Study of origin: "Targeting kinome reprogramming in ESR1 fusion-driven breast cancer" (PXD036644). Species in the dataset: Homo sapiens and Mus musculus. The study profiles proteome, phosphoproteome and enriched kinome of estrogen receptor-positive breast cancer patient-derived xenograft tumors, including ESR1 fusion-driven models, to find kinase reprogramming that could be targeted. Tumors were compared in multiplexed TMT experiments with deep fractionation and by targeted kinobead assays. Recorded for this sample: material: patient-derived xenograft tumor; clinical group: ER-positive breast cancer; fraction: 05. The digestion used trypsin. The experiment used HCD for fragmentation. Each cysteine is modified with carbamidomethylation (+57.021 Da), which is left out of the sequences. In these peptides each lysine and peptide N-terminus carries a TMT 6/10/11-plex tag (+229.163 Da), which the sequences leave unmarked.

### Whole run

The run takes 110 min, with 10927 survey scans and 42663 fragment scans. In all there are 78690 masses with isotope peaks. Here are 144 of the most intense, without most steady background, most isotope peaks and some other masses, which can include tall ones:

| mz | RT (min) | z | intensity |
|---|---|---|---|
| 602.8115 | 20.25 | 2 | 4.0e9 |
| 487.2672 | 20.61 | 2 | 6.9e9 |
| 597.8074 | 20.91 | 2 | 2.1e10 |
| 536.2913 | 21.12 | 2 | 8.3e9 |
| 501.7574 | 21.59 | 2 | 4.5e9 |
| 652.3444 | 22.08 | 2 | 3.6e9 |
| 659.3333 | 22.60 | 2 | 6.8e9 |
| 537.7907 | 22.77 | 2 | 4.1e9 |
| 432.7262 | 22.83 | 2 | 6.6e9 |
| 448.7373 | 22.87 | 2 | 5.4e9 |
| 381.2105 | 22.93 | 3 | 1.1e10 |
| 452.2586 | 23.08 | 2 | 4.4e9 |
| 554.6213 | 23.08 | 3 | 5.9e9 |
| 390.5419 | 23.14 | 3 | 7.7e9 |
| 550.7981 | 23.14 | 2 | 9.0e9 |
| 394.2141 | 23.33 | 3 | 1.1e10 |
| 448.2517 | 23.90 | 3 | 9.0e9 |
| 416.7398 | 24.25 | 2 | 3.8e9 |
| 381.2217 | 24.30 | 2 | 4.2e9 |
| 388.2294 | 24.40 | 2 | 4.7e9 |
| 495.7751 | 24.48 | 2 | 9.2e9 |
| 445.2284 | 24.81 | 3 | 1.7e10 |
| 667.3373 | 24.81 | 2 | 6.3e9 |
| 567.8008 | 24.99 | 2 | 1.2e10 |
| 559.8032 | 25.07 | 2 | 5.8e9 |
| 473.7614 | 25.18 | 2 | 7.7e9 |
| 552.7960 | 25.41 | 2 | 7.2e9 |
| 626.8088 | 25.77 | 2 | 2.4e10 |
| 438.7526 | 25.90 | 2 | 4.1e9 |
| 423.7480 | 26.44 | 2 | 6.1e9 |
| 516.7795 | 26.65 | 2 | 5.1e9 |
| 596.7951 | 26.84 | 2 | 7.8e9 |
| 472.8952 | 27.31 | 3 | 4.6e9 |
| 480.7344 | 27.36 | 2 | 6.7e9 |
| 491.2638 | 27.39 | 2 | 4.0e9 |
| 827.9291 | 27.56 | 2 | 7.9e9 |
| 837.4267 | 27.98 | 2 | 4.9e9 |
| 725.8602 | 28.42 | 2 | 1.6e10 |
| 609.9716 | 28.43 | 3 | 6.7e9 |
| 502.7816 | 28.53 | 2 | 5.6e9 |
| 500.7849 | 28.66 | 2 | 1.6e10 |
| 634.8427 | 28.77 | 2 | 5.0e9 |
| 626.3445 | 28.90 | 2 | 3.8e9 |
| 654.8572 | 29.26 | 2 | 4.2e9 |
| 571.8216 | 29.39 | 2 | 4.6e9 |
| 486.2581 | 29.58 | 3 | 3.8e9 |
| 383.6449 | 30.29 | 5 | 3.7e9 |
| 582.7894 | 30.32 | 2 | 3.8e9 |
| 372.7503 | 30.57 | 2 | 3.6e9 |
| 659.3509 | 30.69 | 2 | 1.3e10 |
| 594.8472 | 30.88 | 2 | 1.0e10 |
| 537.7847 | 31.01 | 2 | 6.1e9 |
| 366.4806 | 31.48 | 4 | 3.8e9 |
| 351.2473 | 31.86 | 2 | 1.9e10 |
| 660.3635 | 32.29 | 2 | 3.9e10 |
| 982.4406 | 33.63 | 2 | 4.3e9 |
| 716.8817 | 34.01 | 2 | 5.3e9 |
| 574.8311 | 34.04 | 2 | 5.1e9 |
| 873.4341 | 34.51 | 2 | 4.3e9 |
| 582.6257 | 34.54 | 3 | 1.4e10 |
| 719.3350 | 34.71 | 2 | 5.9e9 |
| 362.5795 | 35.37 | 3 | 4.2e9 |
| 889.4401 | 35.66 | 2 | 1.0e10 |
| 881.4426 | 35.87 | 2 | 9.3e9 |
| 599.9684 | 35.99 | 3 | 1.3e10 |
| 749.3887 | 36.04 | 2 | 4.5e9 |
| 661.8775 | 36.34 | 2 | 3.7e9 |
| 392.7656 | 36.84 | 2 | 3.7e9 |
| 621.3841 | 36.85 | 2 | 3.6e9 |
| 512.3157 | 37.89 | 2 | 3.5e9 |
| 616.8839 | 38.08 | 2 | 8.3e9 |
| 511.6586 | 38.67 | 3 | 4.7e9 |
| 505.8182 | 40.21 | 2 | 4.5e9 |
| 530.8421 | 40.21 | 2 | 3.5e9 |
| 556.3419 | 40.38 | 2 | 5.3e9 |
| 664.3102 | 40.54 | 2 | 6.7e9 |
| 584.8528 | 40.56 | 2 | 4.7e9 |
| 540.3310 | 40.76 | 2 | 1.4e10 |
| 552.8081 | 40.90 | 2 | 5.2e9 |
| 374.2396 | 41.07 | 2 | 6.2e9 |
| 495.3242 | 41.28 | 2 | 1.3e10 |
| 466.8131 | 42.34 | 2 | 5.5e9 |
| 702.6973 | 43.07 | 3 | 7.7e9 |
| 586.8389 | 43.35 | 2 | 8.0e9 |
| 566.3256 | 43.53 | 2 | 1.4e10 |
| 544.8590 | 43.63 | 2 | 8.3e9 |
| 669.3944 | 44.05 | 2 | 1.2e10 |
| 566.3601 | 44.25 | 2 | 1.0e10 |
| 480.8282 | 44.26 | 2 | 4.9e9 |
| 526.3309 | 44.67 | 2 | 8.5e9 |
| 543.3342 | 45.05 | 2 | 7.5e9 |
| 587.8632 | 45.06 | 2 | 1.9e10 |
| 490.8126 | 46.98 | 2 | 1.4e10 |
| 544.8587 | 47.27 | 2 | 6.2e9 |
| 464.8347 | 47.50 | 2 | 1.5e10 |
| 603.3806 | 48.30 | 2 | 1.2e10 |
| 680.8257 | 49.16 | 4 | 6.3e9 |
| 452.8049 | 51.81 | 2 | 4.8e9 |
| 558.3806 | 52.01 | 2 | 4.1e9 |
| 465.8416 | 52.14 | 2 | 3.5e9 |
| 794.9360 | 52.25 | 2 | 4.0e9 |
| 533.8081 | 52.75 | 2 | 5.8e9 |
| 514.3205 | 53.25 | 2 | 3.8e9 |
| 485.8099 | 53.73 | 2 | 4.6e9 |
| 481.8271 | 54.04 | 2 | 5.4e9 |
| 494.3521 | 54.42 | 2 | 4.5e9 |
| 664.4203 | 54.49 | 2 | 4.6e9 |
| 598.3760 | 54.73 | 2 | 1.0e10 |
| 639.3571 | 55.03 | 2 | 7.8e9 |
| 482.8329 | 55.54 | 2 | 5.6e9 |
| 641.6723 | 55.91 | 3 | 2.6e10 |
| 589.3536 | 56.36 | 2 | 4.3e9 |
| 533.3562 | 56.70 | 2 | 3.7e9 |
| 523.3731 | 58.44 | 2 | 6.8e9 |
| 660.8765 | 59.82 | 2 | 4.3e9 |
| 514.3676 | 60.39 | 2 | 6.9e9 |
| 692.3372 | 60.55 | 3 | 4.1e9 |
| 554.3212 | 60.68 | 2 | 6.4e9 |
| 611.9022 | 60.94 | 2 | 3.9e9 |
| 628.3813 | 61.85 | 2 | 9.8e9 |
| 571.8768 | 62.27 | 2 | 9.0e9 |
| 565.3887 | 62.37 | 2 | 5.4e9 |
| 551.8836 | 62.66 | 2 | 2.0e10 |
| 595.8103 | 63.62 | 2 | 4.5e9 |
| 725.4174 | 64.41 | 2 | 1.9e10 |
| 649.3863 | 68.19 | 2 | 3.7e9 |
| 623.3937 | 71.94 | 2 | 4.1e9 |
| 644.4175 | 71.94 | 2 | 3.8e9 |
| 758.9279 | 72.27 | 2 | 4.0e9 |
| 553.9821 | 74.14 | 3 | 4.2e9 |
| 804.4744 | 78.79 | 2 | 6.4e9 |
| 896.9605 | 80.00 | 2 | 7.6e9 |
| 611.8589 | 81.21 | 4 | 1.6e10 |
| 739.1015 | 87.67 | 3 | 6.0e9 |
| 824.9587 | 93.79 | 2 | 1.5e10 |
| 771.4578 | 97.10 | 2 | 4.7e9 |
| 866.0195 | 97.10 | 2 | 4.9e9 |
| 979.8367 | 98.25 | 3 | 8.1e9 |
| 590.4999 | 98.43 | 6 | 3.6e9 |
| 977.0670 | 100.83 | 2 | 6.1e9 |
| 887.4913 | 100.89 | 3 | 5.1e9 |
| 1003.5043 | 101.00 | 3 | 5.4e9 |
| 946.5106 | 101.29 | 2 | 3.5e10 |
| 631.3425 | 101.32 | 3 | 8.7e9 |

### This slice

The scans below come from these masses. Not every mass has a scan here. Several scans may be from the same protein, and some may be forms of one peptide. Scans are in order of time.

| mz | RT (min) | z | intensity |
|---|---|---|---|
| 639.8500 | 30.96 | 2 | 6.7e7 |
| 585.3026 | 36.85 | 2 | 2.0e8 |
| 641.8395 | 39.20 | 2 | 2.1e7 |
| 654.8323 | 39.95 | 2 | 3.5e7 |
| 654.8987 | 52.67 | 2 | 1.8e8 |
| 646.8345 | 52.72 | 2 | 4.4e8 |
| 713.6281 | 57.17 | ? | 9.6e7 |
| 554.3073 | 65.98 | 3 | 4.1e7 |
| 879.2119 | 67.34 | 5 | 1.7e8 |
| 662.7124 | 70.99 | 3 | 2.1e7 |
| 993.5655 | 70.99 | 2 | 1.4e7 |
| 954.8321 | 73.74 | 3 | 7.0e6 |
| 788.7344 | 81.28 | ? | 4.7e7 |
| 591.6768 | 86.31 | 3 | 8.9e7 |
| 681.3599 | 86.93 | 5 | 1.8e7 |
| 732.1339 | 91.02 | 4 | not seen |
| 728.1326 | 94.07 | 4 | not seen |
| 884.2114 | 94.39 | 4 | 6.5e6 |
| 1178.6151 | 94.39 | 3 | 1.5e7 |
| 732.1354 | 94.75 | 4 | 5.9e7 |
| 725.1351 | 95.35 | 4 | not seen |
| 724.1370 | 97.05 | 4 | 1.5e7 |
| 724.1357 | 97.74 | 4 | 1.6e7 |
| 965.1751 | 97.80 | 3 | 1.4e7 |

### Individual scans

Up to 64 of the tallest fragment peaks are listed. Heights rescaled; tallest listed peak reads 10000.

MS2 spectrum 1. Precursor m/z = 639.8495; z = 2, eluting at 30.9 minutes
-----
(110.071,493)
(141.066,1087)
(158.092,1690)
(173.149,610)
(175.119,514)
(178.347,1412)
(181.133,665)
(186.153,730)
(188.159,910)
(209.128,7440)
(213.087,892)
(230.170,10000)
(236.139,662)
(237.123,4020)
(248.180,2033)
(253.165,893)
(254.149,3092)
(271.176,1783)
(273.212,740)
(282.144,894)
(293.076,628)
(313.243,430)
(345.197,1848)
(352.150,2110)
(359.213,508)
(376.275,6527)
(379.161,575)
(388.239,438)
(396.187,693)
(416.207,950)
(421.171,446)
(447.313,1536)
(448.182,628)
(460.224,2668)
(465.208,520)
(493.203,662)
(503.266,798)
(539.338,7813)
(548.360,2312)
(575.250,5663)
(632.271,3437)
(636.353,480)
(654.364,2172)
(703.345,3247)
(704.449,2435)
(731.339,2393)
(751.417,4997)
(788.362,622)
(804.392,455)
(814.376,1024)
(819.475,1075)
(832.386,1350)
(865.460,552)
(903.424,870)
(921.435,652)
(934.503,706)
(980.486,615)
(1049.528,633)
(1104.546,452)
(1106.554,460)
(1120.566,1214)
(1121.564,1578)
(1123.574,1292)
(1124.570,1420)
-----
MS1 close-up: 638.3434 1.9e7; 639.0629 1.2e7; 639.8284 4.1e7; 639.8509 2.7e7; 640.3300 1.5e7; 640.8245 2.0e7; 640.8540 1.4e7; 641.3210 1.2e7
Proposed sequence: DDDGVTAK [confident]
Assigned peaks: 376.275 -> y1+ | 447.313 -> y2+ | 548.360 -> y3+ | 704.449 -> y5+ | 819.475 -> y6+ | 934.503 -> y7+ | 345.197 -> b1+ | 460.224 -> b2+ | 575.250 -> b3+ | 632.271 -> b4+ | 731.339 -> b5+ | 832.386 -> b6+ | 903.424 -> b7+ | 814.376 -> b6-H2O+ | 703.345 -> a5+ | 804.392 -> a6+ | 230.170 -> intact tag

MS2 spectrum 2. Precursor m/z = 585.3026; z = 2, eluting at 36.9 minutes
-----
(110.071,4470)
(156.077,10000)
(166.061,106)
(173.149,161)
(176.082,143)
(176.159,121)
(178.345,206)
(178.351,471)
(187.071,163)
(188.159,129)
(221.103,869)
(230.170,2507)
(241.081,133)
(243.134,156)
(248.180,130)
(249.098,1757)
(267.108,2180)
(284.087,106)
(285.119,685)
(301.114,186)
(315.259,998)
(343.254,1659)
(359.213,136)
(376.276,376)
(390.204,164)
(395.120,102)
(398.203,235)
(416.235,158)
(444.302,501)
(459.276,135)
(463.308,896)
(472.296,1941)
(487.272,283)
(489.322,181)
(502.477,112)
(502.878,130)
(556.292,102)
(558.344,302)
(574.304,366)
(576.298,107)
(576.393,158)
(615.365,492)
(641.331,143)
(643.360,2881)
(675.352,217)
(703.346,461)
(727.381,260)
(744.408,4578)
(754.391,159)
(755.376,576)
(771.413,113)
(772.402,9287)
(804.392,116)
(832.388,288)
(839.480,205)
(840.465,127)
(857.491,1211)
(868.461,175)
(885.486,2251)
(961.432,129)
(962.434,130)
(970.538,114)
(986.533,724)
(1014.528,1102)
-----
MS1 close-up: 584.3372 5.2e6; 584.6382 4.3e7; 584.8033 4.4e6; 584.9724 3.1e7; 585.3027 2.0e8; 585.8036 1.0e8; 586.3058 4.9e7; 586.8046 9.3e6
Proposed sequence: LENGELEH [confident]
Assigned peaks: 156.077 -> y1+ | 285.119 -> y2+ | 398.203 -> y3+ | 343.254 -> b1+ | 472.296 -> b2+ | 643.360 -> b4+ | 772.402 -> b5+ | 885.486 -> b6+ | 1014.528 -> b7+ | 267.108 -> y2-H2O+ | 754.391 -> b5-H2O+ | 755.376 -> b5-NH3+ | 868.461 -> b6-NH3+ | 315.259 -> a1+ | 444.302 -> a2+ | 558.344 -> a3+ | 615.365 -> a4+ | 744.408 -> a5+ | 857.491 -> a6+ | 986.533 -> a7+ | 576.298 -> parent-H2O++ | 187.071 -> internal GE | 243.134 -> internal EL | 301.114 -> internal ENG | 110.071 -> immonium H | 230.170 -> intact tag

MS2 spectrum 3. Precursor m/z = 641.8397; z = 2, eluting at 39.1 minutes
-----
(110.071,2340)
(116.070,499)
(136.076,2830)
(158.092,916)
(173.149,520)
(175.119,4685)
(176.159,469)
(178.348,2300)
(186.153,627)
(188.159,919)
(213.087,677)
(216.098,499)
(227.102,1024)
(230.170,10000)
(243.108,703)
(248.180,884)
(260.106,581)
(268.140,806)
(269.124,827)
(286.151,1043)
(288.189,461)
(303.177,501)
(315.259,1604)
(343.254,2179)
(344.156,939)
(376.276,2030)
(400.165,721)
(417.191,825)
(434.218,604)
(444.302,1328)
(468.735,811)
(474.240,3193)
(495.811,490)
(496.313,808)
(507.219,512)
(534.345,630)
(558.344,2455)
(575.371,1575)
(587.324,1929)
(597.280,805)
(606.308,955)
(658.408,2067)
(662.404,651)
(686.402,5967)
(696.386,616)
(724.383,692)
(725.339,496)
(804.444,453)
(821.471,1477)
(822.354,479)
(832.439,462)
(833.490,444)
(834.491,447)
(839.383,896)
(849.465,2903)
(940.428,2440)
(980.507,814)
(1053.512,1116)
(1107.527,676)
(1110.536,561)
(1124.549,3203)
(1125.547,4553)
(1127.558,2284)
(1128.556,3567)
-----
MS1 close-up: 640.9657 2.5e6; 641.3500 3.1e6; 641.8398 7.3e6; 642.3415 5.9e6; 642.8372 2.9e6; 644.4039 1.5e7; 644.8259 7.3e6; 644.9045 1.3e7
Proposed sequence: LTNQYMQR [confident]
Assigned peaks: 175.119 -> y1+ | 303.177 -> y2+ | 434.218 -> y3+ | 597.280 -> y4+ | 725.339 -> y5+ | 839.383 -> y6+ | 940.428 -> y7+ | 343.254 -> b1+ | 444.302 -> b2+ | 558.344 -> b3+ | 686.402 -> b4+ | 849.465 -> b5+ | 980.507 -> b6+ | 158.092 -> y1-NH3+ | 286.151 -> y2-NH3+ | 417.191 -> y3-NH3+ | 822.354 -> y6-NH3+ | 832.439 -> b5-NH3+ | 315.259 -> a1+ | 658.408 -> a4+ | 821.471 -> a5+ | 344.156 -> internal TNQ | 507.219 -> internal TNQY | 136.076 -> immonium Y | 230.170 -> intact tag

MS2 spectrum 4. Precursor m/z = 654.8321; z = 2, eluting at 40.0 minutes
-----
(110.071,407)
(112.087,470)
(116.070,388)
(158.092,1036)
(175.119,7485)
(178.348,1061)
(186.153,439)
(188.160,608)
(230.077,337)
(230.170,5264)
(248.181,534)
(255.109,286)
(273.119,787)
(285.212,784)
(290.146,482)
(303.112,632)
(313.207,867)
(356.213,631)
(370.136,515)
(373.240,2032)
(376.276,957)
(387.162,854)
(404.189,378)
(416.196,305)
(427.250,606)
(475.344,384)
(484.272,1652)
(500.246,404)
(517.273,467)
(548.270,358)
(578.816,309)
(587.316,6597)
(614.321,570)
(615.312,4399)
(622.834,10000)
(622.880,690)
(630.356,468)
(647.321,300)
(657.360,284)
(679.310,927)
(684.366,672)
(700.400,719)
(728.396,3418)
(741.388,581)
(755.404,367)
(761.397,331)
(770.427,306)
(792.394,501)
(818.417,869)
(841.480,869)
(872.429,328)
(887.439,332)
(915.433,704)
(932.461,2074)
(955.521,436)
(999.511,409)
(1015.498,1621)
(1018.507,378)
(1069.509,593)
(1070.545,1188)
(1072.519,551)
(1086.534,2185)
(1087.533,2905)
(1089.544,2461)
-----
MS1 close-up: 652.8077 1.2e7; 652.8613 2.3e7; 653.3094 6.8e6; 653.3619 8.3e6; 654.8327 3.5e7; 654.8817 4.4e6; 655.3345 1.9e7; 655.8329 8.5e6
Proposed sequence: M[Oxidation]NGMLLNDR [confident]
Assigned peaks: 175.119 -> y1+ | 290.146 -> y2+ | 404.189 -> y3+ | 517.273 -> y4+ | 630.356 -> y5+ | 761.397 -> y6+ | 818.417 -> y7+ | 932.461 -> y8+ | 548.270 -> b3+ | 679.310 -> b4+ | 792.394 -> b5+ | 158.092 -> y1-NH3+ | 273.119 -> y2-NH3+ | 387.162 -> y3-NH3+ | 500.246 -> y4-NH3+ | 915.433 -> y8-NH3+ | 427.250 -> b2-CH4SO+ | 484.272 -> b3-CH4SO+ | 615.312 -> b4-CH4SO+ | 728.396 -> b5-CH4SO+ | 841.480 -> b6-CH4SO+ | 955.521 -> b7-CH4SO+ | 1070.545 -> b8-CH4SO+ | 622.834 -> parent-CH4SO++ | 303.112 -> internal NGM | 416.196 -> internal NGML | 112.087 -> immonium R-NH3 | 230.170 -> intact tag

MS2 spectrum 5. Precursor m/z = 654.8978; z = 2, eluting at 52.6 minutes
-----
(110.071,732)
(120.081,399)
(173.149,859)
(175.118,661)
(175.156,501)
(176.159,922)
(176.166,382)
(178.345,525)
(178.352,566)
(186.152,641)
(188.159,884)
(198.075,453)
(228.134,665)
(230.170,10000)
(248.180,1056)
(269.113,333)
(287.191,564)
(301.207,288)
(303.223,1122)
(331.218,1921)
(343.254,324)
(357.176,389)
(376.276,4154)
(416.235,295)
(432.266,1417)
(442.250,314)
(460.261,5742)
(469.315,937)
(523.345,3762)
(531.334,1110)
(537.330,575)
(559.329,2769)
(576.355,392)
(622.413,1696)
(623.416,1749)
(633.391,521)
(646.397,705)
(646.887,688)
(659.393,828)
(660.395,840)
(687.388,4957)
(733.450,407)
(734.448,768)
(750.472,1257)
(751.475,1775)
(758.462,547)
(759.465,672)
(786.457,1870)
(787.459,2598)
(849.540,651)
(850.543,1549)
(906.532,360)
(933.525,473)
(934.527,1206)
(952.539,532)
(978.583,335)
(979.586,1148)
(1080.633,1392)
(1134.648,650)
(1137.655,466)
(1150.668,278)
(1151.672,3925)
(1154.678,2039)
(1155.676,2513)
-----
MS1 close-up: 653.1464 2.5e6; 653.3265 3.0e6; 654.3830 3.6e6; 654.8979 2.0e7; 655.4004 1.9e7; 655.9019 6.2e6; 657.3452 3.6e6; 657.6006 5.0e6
Proposed sequence: TEVQVFK [confident]
Assigned peaks: 376.276 -> y1+ | 523.345 -> y2+ | 622.413 -> y3+ | 750.472 -> y4+ | 849.540 -> y5+ | 978.583 -> y6+ | 331.218 -> b1+ | 460.261 -> b2+ | 559.329 -> b3+ | 687.388 -> b4+ | 786.457 -> b5+ | 933.525 -> b6+ | 733.450 -> y4-NH3+ | 442.250 -> b2-H2O+ | 303.223 -> a1+ | 432.266 -> a2+ | 531.334 -> a3+ | 659.393 -> a4+ | 758.462 -> a5+ | 228.134 -> internal VQ | 357.176 -> internal EVQ | 120.081 -> immonium F | 230.170 -> intact tag

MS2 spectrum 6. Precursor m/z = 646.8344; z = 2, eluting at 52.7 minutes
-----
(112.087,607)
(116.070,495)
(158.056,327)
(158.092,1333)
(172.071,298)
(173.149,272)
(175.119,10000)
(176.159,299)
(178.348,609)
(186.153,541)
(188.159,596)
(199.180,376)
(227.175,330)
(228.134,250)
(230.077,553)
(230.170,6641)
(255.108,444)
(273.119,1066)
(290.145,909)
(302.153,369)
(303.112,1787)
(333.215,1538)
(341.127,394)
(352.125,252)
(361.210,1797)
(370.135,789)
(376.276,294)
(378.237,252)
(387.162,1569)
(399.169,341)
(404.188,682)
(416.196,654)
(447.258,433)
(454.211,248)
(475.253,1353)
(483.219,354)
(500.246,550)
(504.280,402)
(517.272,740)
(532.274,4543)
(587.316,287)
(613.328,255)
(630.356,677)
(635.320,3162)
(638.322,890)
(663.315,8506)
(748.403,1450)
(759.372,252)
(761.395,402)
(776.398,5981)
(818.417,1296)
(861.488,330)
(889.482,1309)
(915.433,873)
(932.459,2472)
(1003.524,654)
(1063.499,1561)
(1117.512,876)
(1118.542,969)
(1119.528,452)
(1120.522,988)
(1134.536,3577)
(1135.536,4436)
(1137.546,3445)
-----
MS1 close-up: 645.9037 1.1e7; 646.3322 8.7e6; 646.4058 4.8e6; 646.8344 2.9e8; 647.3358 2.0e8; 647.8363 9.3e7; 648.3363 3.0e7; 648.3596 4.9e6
Compared with scan 4, this peptide measures about 16.00 Da lighter. The peaks in common include scan 4's y1+, y2+, y3+, y4+, y5+, y6+, y7+ and y8+. Moved by the same mass: scan 4's b3+ to 532.274, b4+ to 663.315, b5+ to 776.398.
Proposed sequence: MNGMLLNDR [confident]
Assigned peaks: 175.119 -> y1+ | 290.145 -> y2+ | 404.188 -> y3+ | 517.272 -> y4+ | 630.356 -> y5+ | 761.395 -> y6+ | 818.417 -> y7+ | 932.459 -> y8+ | 361.210 -> b1+ | 475.253 -> b2+ | 532.274 -> b3+ | 663.315 -> b4+ | 776.398 -> b5+ | 889.482 -> b6+ | 1003.524 -> b7+ | 1118.542 -> b8+ | 158.092 -> y1-NH3+ | 273.119 -> y2-NH3+ | 387.162 -> y3-NH3+ | 500.246 -> y4-NH3+ | 613.328 -> y5-NH3+ | 915.433 -> y8-NH3+ | 759.372 -> b5-NH3+ | 333.215 -> a1+ | 447.258 -> a2+ | 504.280 -> a3+ | 635.320 -> a4+ | 748.403 -> a5+ | 861.488 -> a6+ | 638.322 -> parent-NH3++ | 172.071 -> internal NG | 199.180 -> internal LL-CO | 227.175 -> internal LL | 228.134 -> internal LN | 230.077 -> internal ND | 302.153 -> internal GML | 303.112 -> internal NGM | 416.196 -> internal NGML | 112.087 -> immonium R-NH3 | 230.170 -> intact tag

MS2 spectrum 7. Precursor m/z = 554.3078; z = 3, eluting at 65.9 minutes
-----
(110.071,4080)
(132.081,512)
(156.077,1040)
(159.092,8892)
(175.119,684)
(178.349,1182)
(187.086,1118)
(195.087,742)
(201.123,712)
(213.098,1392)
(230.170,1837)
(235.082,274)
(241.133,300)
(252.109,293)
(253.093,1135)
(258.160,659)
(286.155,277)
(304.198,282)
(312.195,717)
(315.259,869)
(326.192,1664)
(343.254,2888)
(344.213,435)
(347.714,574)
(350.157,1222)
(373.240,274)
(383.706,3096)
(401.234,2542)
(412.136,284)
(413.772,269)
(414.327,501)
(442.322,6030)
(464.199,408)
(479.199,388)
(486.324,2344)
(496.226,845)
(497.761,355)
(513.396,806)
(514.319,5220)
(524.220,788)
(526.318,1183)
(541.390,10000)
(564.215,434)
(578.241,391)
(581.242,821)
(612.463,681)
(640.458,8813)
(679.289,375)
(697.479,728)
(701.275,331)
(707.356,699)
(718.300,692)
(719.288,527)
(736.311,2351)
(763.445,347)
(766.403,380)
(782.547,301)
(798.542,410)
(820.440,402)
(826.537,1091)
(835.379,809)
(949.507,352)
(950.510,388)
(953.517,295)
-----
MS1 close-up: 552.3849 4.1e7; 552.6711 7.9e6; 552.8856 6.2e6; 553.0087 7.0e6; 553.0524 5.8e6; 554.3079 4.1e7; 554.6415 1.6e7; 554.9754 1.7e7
Proposed sequence: IVVVWVGTNNHGH [confident]
Assigned peaks: 156.077 -> y1+ | 213.098 -> y2+ | 350.157 -> y3+ | 464.199 -> y4+ | 578.241 -> y5+ | 679.289 -> y6+ | 736.311 -> y7+ | 835.379 -> y8+ | 343.254 -> b1+ | 442.322 -> b2+ | 541.390 -> b3+ | 640.458 -> b4+ | 826.537 -> b5+ | 195.087 -> y2-H2O+ | 718.300 -> y7-H2O+ | 719.288 -> y7-NH3+ | 315.259 -> a1+ | 414.327 -> a2+ | 513.396 -> a3+ | 612.463 -> a4+ | 798.542 -> a5+ | 252.109 -> internal NH | 258.160 -> internal VW-CO | 286.155 -> internal VW | 110.071 -> immonium H | 159.092 -> immonium W | 230.170 -> intact tag

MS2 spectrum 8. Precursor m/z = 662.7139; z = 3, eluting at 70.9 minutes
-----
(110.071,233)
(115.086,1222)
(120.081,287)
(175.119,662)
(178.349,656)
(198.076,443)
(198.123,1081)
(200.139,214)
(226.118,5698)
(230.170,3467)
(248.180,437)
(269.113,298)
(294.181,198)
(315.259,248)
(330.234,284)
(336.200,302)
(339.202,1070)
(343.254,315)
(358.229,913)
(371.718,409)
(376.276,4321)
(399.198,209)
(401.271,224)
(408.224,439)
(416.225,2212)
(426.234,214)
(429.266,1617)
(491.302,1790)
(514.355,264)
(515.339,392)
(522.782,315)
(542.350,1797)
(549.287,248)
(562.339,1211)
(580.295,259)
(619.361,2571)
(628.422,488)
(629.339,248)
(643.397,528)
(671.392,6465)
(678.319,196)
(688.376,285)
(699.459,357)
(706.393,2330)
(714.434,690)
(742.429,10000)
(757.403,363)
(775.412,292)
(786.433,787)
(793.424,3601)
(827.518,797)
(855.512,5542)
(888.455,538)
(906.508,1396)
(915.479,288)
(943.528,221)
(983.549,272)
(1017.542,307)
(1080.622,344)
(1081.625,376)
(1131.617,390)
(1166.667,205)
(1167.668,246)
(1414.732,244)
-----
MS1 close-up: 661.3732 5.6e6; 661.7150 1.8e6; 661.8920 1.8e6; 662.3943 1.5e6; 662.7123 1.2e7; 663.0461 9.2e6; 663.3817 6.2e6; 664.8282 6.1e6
Proposed sequence: QALEALPQLSSGADK [confident]
Assigned peaks: 376.276 -> y1+ | 491.302 -> y2+ | 562.339 -> y3+ | 619.361 -> y4+ | 706.393 -> y5+ | 793.424 -> y6+ | 906.508 -> y7+ | 1131.617 -> y9+ | 358.229 -> b1+ | 429.266 -> b2+ | 542.350 -> b3+ | 671.392 -> b4+ | 742.429 -> b5+ | 855.512 -> b6+ | 1080.622 -> b8+ | 688.376 -> y5-H2O+ | 775.412 -> y6-H2O+ | 1017.542 -> y8-NH3+ | 330.234 -> a1+ | 401.271 -> a2+ | 514.355 -> a3+ | 643.397 -> a4+ | 714.434 -> a5+ | 827.518 -> a6+ | 198.123 -> internal PQ-CO | 226.118 -> internal PQ | 339.202 -> internal LPQ | 426.234 -> internal PQLS | 230.170 -> intact tag | 1081.625 -> b8+ iso1

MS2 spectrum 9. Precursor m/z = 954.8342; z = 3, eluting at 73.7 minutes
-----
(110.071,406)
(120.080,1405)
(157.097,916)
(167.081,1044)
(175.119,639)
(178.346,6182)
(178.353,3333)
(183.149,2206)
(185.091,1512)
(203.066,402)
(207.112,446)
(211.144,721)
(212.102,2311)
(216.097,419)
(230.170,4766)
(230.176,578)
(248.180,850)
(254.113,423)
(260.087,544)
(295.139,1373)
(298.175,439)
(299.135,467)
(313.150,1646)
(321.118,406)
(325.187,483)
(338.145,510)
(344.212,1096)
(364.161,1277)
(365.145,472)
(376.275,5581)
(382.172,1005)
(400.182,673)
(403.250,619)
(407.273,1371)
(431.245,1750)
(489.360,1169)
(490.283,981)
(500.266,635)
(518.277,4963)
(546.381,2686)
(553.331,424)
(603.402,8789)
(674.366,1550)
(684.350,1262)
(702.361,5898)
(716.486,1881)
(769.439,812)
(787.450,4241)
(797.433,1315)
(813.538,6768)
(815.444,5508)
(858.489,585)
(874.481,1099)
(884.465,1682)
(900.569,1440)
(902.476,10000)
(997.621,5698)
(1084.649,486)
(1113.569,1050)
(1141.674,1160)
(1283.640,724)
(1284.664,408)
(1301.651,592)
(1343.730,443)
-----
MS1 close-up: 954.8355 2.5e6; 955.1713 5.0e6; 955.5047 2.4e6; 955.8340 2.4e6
Proposed sequence: NSSPSISPNTSFASDGSPSPLGGIK [confident]
Assigned peaks: 376.275 -> y1+ | 489.360 -> y2+ | 546.381 -> y3+ | 603.402 -> y4+ | 716.486 -> y5+ | 813.538 -> y6+ | 407.273 -> y6++ | 900.569 -> y7+ | 997.621 -> y8+ | 1084.649 -> y9+ | 1141.674 -> y10+ | 1343.730 -> y12+ | 344.212 -> b1+ | 431.245 -> b2+ | 518.277 -> b3+ | 702.361 -> b5+ | 815.444 -> b6+ | 902.476 -> b7+ | 1113.569 -> b9+ | 1301.651 -> b11+ | 500.266 -> b3-H2O+ | 684.350 -> b5-H2O+ | 797.433 -> b6-H2O+ | 884.465 -> b7-H2O+ | 1283.640 -> b11-H2O+ | 403.250 -> a2+ | 490.283 -> a3+ | 674.366 -> a5+ | 787.450 -> a6+ | 874.481 -> a7+ | 157.097 -> internal SP-CO | 167.081 -> internal SP-H2O | 183.149 -> internal PL-CO | 185.091 -> internal SP | 203.066 -> internal SD | 211.144 -> internal PL | 212.102 -> internal PN | 216.097 -> internal NT | 260.087 -> internal SDG | 295.139 -> internal PNT-H2O | 298.175 -> internal PSI | 299.135 -> internal SPN | 313.150 -> internal PNT | 325.187 -> internal PLGG | 400.182 -> internal SPNT | 120.080 -> immonium F | 230.170 -> intact tag

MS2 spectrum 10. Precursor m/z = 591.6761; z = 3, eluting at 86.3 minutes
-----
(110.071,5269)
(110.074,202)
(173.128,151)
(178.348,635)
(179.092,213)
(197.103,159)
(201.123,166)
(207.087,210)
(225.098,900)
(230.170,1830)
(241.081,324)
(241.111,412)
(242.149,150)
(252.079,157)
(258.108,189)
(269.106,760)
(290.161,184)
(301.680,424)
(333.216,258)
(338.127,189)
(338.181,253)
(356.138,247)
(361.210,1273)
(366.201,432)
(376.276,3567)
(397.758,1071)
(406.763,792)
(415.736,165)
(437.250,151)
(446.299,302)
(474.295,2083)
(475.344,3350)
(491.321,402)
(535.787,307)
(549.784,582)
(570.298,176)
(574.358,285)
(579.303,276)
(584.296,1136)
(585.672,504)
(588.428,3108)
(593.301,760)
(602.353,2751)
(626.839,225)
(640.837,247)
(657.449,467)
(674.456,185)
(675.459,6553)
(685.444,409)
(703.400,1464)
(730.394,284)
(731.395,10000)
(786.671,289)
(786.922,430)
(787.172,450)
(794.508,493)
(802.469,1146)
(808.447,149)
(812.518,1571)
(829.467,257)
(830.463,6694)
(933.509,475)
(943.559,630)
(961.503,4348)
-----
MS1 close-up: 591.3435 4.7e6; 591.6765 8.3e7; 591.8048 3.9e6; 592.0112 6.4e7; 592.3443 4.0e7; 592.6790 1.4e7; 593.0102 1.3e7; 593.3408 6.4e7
Proposed sequence: MIQEVMHSLVK [confident]
Assigned peaks: 376.276 -> y1+ | 475.344 -> y2+ | 588.428 -> y3+ | 675.459 -> y4+ | 812.518 -> y5+ | 406.763 -> y5++ | 943.559 -> y6+ | 361.210 -> b1+ | 474.295 -> b2+ | 602.353 -> b3+ | 731.395 -> b4+ | 830.463 -> b5+ | 961.503 -> b6+ | 549.784 -> b7++ | 593.301 -> b8++ | 657.449 -> y4-H2O+ | 794.508 -> y5-H2O+ | 397.758 -> y5-H2O++ | 584.296 -> b8-H2O++ | 640.837 -> b9-H2O++ | 333.216 -> a1+ | 446.299 -> a2+ | 574.358 -> a3+ | 703.400 -> a4+ | 802.469 -> a5+ | 933.509 -> a6+ | 585.672 -> parent-H2O+++ | 173.128 -> internal SL-CO | 197.103 -> internal HS-CO | 201.123 -> internal SL | 207.087 -> internal HS-H2O | 225.098 -> internal HS | 241.111 -> internal MH-CO | 242.149 -> internal IQ | 258.108 -> internal QE | 269.106 -> internal MH | 338.127 -> internal MHS-H2O | 338.181 -> internal HSL | 356.138 -> internal MHS | 437.250 -> internal HSLV | 110.071 -> immonium H | 230.170 -> intact tag

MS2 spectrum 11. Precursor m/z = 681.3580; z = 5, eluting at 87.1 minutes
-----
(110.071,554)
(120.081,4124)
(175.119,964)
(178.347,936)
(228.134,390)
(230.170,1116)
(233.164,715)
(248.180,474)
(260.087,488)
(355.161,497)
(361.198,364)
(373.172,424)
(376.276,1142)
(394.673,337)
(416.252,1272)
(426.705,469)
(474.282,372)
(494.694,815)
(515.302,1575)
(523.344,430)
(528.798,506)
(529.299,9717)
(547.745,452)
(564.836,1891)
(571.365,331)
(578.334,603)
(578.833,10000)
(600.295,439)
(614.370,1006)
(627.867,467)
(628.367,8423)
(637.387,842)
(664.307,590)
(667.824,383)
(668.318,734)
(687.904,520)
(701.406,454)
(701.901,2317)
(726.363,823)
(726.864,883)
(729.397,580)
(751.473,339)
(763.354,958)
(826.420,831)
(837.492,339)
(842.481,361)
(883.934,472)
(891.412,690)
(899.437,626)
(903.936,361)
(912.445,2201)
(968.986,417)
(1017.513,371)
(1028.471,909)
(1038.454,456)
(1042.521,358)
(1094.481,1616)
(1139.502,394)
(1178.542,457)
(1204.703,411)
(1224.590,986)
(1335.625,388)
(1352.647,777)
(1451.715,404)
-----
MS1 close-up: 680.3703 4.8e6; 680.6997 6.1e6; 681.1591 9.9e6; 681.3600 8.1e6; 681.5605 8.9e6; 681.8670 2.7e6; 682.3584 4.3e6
Proposed sequence: DKEPEVVFIGDSLVQLM[Oxidation]HQCEIWR [probable]
Assigned peaks: 175.119 -> y1+ | 361.198 -> y2+ | 474.282 -> y3+ | 763.354 -> y5+ | 891.412 -> y6+ | 1028.471 -> y7+ | 416.252 -> b3++ | 529.299 -> b5++ | 578.833 -> b6++ | 628.367 -> b7++ | 701.901 -> b8++ | 373.172 -> y5-H2O++ | 1224.590 -> y9-CH4SO+ | 1352.647 -> y10-CH4SO+ | 1451.715 -> y11-CH4SO+ | 228.134 -> internal VQ | 260.087 -> internal GDS | 110.071 -> immonium H | 120.081 -> immonium F | 230.170 -> intact tag

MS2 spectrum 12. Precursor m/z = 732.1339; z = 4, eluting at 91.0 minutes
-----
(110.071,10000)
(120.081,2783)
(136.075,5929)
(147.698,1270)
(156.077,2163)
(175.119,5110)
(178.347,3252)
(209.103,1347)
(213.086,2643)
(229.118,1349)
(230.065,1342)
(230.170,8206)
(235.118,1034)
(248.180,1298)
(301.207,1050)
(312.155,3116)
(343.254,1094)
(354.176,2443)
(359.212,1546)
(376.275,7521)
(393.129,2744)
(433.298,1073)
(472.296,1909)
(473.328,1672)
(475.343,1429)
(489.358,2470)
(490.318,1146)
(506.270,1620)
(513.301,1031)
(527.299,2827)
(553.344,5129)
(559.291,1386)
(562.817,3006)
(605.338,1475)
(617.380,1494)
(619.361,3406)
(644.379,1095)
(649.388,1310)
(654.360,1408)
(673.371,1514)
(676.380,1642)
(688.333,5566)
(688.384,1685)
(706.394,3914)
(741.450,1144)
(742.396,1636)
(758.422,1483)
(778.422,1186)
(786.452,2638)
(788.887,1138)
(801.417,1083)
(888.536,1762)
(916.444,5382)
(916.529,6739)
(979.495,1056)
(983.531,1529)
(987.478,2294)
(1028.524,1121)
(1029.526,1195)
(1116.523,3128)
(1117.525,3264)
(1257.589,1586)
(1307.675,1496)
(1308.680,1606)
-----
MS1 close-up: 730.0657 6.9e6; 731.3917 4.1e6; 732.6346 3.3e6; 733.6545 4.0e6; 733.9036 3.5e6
Proposed sequence: ELFSPLHALNFGIGGDGTQHVLW[Dioxidation]R [probable]
Assigned peaks: 175.119 -> y1+ | 506.270 -> y3+ | 605.338 -> y4+ | 742.396 -> y5+ | 1028.524 -> y8+ | 1257.589 -> y11+ | 359.212 -> b1+ | 472.296 -> b2+ | 619.361 -> b3+ | 706.394 -> b4+ | 916.529 -> b6+ | 527.299 -> b7++ | 562.817 -> b8++ | 676.380 -> b10++ | 778.422 -> b12++ | 688.384 -> b4-H2O+ | 888.536 -> a6+ | 110.071 -> immonium H | 120.081 -> immonium F | 230.170 -> intact tag | 1029.526 -> y8+ iso1

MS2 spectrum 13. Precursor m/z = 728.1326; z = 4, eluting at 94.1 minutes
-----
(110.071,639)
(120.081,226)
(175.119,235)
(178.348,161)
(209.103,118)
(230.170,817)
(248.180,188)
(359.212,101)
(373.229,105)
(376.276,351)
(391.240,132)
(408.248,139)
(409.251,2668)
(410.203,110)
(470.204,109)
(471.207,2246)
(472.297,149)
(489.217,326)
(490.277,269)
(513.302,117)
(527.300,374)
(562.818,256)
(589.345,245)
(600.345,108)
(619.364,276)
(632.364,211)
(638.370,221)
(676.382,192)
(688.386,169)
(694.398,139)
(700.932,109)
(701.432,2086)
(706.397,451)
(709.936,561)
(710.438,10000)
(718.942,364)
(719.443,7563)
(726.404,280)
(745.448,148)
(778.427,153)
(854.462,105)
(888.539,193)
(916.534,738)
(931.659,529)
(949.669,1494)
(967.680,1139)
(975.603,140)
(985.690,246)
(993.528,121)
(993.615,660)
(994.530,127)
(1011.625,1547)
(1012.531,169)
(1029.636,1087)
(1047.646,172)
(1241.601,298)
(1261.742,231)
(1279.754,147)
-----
Proposed sequence: ELFSPLHALNFGIGGDGTQHVLW[Oxidation]R [possible]
Assigned peaks: 175.119 -> y1+ | 490.277 -> y3+ | 589.345 -> y4+ | 726.404 -> y5+ | 854.462 -> y6+ | 1012.531 -> y8+ | 1241.601 -> y11+ | 359.212 -> b1+ | 472.297 -> b2+ | 619.364 -> b3+ | 706.397 -> b4+ | 916.534 -> b6+ | 527.300 -> b7++ | 562.818 -> b8++ | 676.382 -> b10++ | 778.427 -> b12++ | 994.530 -> y8-H2O+ | 688.386 -> b4-H2O+ | 888.539 -> a6+ | 110.071 -> immonium H | 120.081 -> immonium F | 230.170 -> intact tag

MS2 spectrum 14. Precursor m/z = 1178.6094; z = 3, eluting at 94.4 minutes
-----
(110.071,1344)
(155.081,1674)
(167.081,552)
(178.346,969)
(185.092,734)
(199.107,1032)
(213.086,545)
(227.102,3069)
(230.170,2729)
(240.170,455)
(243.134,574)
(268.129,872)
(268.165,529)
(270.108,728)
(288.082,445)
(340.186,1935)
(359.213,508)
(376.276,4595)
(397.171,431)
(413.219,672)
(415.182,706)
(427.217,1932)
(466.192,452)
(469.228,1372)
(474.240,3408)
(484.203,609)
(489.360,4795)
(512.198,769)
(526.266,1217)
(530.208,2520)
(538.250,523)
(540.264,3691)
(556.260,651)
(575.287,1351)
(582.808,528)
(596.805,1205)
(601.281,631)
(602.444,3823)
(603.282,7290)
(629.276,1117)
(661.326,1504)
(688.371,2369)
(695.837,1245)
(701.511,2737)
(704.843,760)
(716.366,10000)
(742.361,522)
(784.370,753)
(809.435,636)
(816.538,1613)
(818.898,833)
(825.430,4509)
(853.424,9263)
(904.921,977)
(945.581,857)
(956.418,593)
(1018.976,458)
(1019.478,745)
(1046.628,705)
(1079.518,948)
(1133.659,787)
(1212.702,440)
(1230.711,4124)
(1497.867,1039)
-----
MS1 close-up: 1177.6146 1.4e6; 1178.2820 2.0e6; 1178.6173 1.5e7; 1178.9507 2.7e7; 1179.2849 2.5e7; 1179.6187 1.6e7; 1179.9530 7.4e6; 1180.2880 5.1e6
Proposed sequence: EDELHPELESLDGDLDPGLPSTEDVILK [confident]
Assigned peaks: 376.276 -> y1+ | 489.360 -> y2+ | 602.444 -> y3+ | 701.511 -> y4+ | 816.538 -> y5+ | 945.581 -> y6+ | 1046.628 -> y7+ | 1133.659 -> y8+ | 1230.711 -> y9+ | 1497.867 -> y12+ | 359.213 -> b1+ | 474.240 -> b2+ | 603.282 -> b3+ | 716.366 -> b4+ | 853.424 -> b5+ | 427.217 -> b5++ | 1079.518 -> b7+ | 540.264 -> b7++ | 596.805 -> b8++ | 661.326 -> b9++ | 704.843 -> b10++ | 818.898 -> b12++ | 904.921 -> b14++ | 1018.976 -> b16++ | 1212.702 -> y9-H2O+ | 695.837 -> b10-H2O++ | 575.287 -> a3+ | 688.371 -> a4+ | 825.430 -> a5+ | 155.081 -> internal PG | 167.081 -> internal PS-H2O | 185.092 -> internal PS | 199.107 -> internal PE-CO | 213.086 -> internal DP | 227.102 -> internal PE | 243.134 -> internal EL | 268.165 -> internal PGL | 270.108 -> internal DPG | 288.082 -> internal DGD | 340.186 -> internal PEL | 415.182 -> internal PSTE | 469.228 -> internal PELE | 530.208 -> internal PSTED | 556.260 -> internal PELES | 629.276 -> internal PSTEDV | 110.071 -> immonium H | 230.170 -> intact tag | 1019.478 -> b16++ iso1

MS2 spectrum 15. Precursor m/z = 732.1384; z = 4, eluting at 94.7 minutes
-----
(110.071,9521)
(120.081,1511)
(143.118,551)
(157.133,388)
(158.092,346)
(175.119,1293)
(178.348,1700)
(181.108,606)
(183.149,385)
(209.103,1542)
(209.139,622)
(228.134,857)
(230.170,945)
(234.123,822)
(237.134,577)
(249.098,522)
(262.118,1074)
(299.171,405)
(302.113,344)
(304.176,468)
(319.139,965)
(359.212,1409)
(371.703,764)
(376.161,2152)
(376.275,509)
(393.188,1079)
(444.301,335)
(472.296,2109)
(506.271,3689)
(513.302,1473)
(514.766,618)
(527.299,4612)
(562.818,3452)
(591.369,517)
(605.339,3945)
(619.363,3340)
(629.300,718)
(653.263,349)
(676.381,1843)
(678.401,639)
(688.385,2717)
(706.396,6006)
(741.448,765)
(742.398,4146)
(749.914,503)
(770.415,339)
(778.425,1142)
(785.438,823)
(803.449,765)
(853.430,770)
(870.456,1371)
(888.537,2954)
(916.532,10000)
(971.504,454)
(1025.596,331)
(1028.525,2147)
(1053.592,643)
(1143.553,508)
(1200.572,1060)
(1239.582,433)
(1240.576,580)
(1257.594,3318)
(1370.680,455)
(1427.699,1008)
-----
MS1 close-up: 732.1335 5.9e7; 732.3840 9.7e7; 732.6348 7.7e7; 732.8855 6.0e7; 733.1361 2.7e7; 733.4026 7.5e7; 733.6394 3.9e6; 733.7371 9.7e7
Same precursor as scan 12, but 4 min later. Shared peaks include that scan's b10++, b12++, y1+, y3+, y4+, y5+, y8+ and y11+.
Proposed sequence: ELFSPLHALNFGIGGDGTQHVLW[Dioxidation]R [probable]
Assigned peaks: 175.119 -> y1+ | 393.188 -> y2+ | 506.271 -> y3+ | 605.339 -> y4+ | 742.398 -> y5+ | 371.703 -> y5++ | 870.456 -> y6+ | 971.504 -> y7+ | 1028.525 -> y8+ | 514.766 -> y8++ | 1143.553 -> y9+ | 1200.572 -> y10+ | 1257.594 -> y11+ | 629.300 -> y11++ | 1370.680 -> y12+ | 1427.699 -> y13+ | 359.212 -> b1+ | 472.296 -> b2+ | 619.363 -> b3+ | 706.396 -> b4+ | 803.449 -> b5+ | 916.532 -> b6+ | 1053.592 -> b7+ | 527.299 -> b7++ | 562.818 -> b8++ | 676.381 -> b10++ | 749.914 -> b11++ | 778.425 -> b12++ | 158.092 -> y1-NH3+ | 376.161 -> y2-NH3+ | 853.430 -> y6-NH3+ | 1239.582 -> y11-H2O+ | 1240.576 -> y11-NH3+ | 688.385 -> b4-H2O+ | 785.438 -> b5-H2O+ | 444.301 -> a2+ | 591.369 -> a3+ | 678.401 -> a4+ | 888.537 -> a6+ | 1025.596 -> a7+ | 181.108 -> internal HA-CO | 209.103 -> internal HA | 209.139 -> internal HV-CO | 228.134 -> internal LN | 234.123 -> internal NF-CO | 237.134 -> internal HV | 262.118 -> internal NF | 299.171 -> internal ALN | 319.139 -> internal NFG | 110.071 -> immonium H | 120.081 -> immonium F | 230.170 -> intact tag

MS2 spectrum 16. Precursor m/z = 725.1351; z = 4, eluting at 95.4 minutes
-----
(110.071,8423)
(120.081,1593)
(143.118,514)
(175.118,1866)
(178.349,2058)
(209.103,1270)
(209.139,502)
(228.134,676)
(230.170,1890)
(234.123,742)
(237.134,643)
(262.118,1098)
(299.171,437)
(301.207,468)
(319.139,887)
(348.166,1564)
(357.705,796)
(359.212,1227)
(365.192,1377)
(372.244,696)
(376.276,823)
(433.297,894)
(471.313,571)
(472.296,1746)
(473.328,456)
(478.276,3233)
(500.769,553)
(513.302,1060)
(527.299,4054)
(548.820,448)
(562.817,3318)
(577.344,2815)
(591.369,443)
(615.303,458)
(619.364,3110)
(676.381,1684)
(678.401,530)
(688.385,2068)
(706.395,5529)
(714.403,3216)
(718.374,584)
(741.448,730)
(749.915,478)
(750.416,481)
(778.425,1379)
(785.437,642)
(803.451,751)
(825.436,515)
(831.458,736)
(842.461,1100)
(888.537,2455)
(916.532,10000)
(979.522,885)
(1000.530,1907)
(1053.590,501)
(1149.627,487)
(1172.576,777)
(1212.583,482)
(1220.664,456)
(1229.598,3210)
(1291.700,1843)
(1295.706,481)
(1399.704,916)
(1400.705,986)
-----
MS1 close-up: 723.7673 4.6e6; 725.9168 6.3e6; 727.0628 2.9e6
Relative to scan 12, this peptide measures about 28.00 Da lighter. Recurring here: that scan's b3+, b4+, b6+, b7++, b8++, b10++, b12++ and y1+. Shifted by that mass: that scan's y3+ to 478.276, y4+ to 577.344, y5+ to 714.403, y8+ to 1000.530, y11+ to 1229.598.
Proposed sequence: ELFSPLHALNFGIGGDGTQHVLW[Trp->Kynurenin]R [probable]
Assigned peaks: 175.118 -> y1+ | 365.192 -> y2+ | 478.276 -> y3+ | 577.344 -> y4+ | 714.403 -> y5+ | 357.705 -> y5++ | 842.461 -> y6+ | 1000.530 -> y8+ | 500.769 -> y8++ | 1172.576 -> y10+ | 1229.598 -> y11+ | 615.303 -> y11++ | 1399.704 -> y13+ | 359.212 -> b1+ | 472.296 -> b2+ | 619.364 -> b3+ | 706.395 -> b4+ | 803.451 -> b5+ | 916.532 -> b6+ | 1053.590 -> b7+ | 527.299 -> b7++ | 562.817 -> b8++ | 676.381 -> b10++ | 749.915 -> b11++ | 778.425 -> b12++ | 348.166 -> y2-NH3+ | 825.436 -> y6-NH3+ | 1212.583 -> y11-NH3+ | 688.385 -> b4-H2O+ | 785.437 -> b5-H2O+ | 591.369 -> a3+ | 678.401 -> a4+ | 888.537 -> a6+ | 209.103 -> internal HA | 209.139 -> internal HV-CO | 228.134 -> internal LN | 234.123 -> internal NF-CO | 237.134 -> internal HV | 262.118 -> internal NF | 299.171 -> internal ALN | 319.139 -> internal NFG | 110.071 -> immonium H | 120.081 -> immonium F | 230.170 -> intact tag | 750.416 -> b11++ iso1 | 1400.705 -> y13+ iso1

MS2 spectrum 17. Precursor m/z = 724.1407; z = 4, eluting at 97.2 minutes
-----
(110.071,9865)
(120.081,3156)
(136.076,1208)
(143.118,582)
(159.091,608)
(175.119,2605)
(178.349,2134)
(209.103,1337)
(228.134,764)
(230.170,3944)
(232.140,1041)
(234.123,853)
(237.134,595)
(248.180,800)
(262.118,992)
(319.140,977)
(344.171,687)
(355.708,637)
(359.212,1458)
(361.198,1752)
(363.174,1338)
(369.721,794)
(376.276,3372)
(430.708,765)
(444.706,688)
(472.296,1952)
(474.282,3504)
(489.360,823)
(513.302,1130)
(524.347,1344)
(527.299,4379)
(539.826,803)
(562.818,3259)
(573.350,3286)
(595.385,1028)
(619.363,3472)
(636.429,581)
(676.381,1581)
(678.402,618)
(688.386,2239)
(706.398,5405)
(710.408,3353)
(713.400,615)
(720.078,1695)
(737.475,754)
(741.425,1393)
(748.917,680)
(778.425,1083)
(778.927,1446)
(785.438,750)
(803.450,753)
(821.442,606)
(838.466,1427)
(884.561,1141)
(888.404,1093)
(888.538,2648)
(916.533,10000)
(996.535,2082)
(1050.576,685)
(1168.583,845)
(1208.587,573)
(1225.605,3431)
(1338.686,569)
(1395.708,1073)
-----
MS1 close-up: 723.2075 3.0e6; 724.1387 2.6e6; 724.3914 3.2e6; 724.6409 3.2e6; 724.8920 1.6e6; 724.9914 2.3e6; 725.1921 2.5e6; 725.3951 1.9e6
Against scan 16, this peptide measures about 3.98 Da lighter. Recurring here: that scan's b4+, b5+, b6+, b7++, b8++, b10++, b12++ and y1+. Moved by the same mass, divided by the ion's charge: that scan's y5+ to 710.408, y5++ to 355.708, y6+ to 838.466, y8+ to 996.535, y10+ to 1168.583.
Proposed sequence: ELFSPLHALNFGIGGDGTQHVLWR [probable]
Assigned peaks: 175.119 -> y1+ | 361.198 -> y2+ | 474.282 -> y3+ | 573.350 -> y4+ | 710.408 -> y5+ | 355.708 -> y5++ | 838.466 -> y6+ | 996.535 -> y8+ | 1168.583 -> y10+ | 1225.605 -> y11+ | 1338.686 -> y12+ | 1395.708 -> y13+ | 359.212 -> b1+ | 472.296 -> b2+ | 619.363 -> b3+ | 706.398 -> b4+ | 803.450 -> b5+ | 916.533 -> b6+ | 527.299 -> b7++ | 562.818 -> b8++ | 676.381 -> b10++ | 778.425 -> b12++ | 344.171 -> y2-NH3+ | 821.442 -> y6-NH3+ | 1208.587 -> y11-NH3+ | 688.386 -> b4-H2O+ | 785.438 -> b5-H2O+ | 678.402 -> a4+ | 888.538 -> a6+ | 209.103 -> internal HA | 228.134 -> internal LN | 234.123 -> internal NF-CO | 237.134 -> internal HV | 262.118 -> internal NF | 319.140 -> internal NFG | 110.071 -> immonium H | 120.081 -> immonium F | 159.091 -> immonium W | 230.170 -> intact tag | 778.927 -> b12++ iso1

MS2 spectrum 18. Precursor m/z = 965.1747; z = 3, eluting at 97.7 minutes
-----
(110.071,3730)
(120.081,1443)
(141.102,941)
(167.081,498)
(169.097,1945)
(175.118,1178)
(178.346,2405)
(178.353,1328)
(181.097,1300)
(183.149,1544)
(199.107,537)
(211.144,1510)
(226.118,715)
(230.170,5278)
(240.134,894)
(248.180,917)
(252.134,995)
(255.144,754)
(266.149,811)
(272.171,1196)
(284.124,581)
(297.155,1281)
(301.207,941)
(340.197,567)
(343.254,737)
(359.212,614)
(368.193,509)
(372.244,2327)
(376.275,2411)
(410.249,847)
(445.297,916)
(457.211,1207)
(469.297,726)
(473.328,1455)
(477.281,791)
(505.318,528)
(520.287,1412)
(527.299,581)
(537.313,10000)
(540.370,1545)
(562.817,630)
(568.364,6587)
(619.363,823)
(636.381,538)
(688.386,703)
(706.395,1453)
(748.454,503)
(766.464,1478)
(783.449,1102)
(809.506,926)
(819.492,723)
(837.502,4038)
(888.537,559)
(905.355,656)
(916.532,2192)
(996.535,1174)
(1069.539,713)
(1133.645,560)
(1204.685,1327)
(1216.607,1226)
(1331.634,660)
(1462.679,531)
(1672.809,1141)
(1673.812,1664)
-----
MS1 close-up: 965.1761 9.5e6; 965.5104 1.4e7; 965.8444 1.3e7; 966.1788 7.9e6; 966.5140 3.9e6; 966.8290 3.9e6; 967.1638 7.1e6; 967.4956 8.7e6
The same neutral mass as scan 17, at another charge. Shared peaks include scan 17's b1+, b3+, b4+, b6+, b7++, b8++, y1+ and y8+.
Proposed sequence: ELFSPLHALNFGIGGDGTQHVLWR [probable]
Assigned peaks: 175.118 -> y1+ | 996.535 -> y8+ | 359.212 -> b1+ | 619.363 -> b3+ | 706.395 -> b4+ | 916.532 -> b6+ | 527.299 -> b7++ | 562.817 -> b8++ | 688.386 -> b4-H2O+ | 888.537 -> a6+ | 110.071 -> immonium H | 120.081 -> immonium F | 230.170 -> intact tag

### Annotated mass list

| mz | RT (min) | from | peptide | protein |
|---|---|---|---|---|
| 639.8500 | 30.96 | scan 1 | DDDGVTAK | Git1 |
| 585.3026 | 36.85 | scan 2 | LENGELEH | PAFAH1B3 |
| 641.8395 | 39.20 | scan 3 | LTNQYMQR | PABPC1 (or a close relative) |
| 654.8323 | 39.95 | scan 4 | M[Oxidation]NGMLLNDR | PABPC1 (or a close relative) |
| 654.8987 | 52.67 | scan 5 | TEVQVFK | EXOC2 |
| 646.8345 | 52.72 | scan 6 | MNGMLLNDR | PABPC1 (or a close relative) |
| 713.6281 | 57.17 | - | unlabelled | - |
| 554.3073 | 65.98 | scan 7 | IVVVWVGTNNHGH | PAFAH1B3 |
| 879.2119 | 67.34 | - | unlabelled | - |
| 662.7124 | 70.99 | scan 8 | QALEALPQLSSGADK | EXOC2 |
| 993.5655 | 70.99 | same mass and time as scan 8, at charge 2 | QALEALPQLSSGADK | EXOC2 |
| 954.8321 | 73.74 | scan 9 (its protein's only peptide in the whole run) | NSSPSISPNTSFASDGSPSPLGGIK | Xrn2 (rests on one peptide) |
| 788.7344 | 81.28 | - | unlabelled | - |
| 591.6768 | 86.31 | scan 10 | MIQEVMHSLVK | EXOC2 |
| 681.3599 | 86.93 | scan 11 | DKEPEVVFIGDSLVQLM[Oxidation]HQCEIWR | PAFAH1B3 |
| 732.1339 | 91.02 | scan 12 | ELFSPLHALNFGIGGDGTQHVLW[Dioxidation]R | PAFAH1B3 |
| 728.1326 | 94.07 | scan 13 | ELFSPLHALNFGIGGDGTQHVLW[Oxidation]R (only a guess) | PAFAH1B3, if the peptide is right |
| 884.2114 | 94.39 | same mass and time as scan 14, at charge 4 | EDELHPELESLDGDLDPGLPSTEDVILK | Git1 |
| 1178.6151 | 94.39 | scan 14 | EDELHPELESLDGDLDPGLPSTEDVILK | Git1 |
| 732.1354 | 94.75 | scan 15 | ELFSPLHALNFGIGGDGTQHVLW[Dioxidation]R | PAFAH1B3 |
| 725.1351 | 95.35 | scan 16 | ELFSPLHALNFGIGGDGTQHVLW[Trp->Kynurenin]R | PAFAH1B3 |
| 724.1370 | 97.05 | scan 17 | ELFSPLHALNFGIGGDGTQHVLWR | PAFAH1B3 |
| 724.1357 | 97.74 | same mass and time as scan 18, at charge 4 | ELFSPLHALNFGIGGDGTQHVLWR | PAFAH1B3 |
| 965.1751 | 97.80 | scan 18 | ELFSPLHALNFGIGGDGTQHVLWR | PAFAH1B3 |

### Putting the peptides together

- Scans 1 and 14: 2 peptides of ARF GTPase-activating protein GIT1 (Git1, Q68FF6, Mus musculus). These scans cover residues 124-131 and 630-657 of its 770 residues.
- Scans 2, 7, 11, 12, 15, 16, 17 and 18: 4 peptides of Platelet-activating factor acetylhydrolase IB subunit alpha1 (PAFAH1B3, Q15102). These scans cover residues 36-91 and 96-108 of its 231 residues. Scan 13 may belong here too.
- Scans 3, 4 and 6: 2 peptides of Polyadenylate-binding protein 1 (PABPC1, P11940). These scans cover residues 158-166 and 378-385 of its 636 residues. Each could also come from a close relative.
- Scans 5, 8 and 10: 3 peptides of Exocyst complex component 2 (EXOC2, Q96KP1). These scans cover residues 316-322, 505-515 and 879-893 of its 924 residues.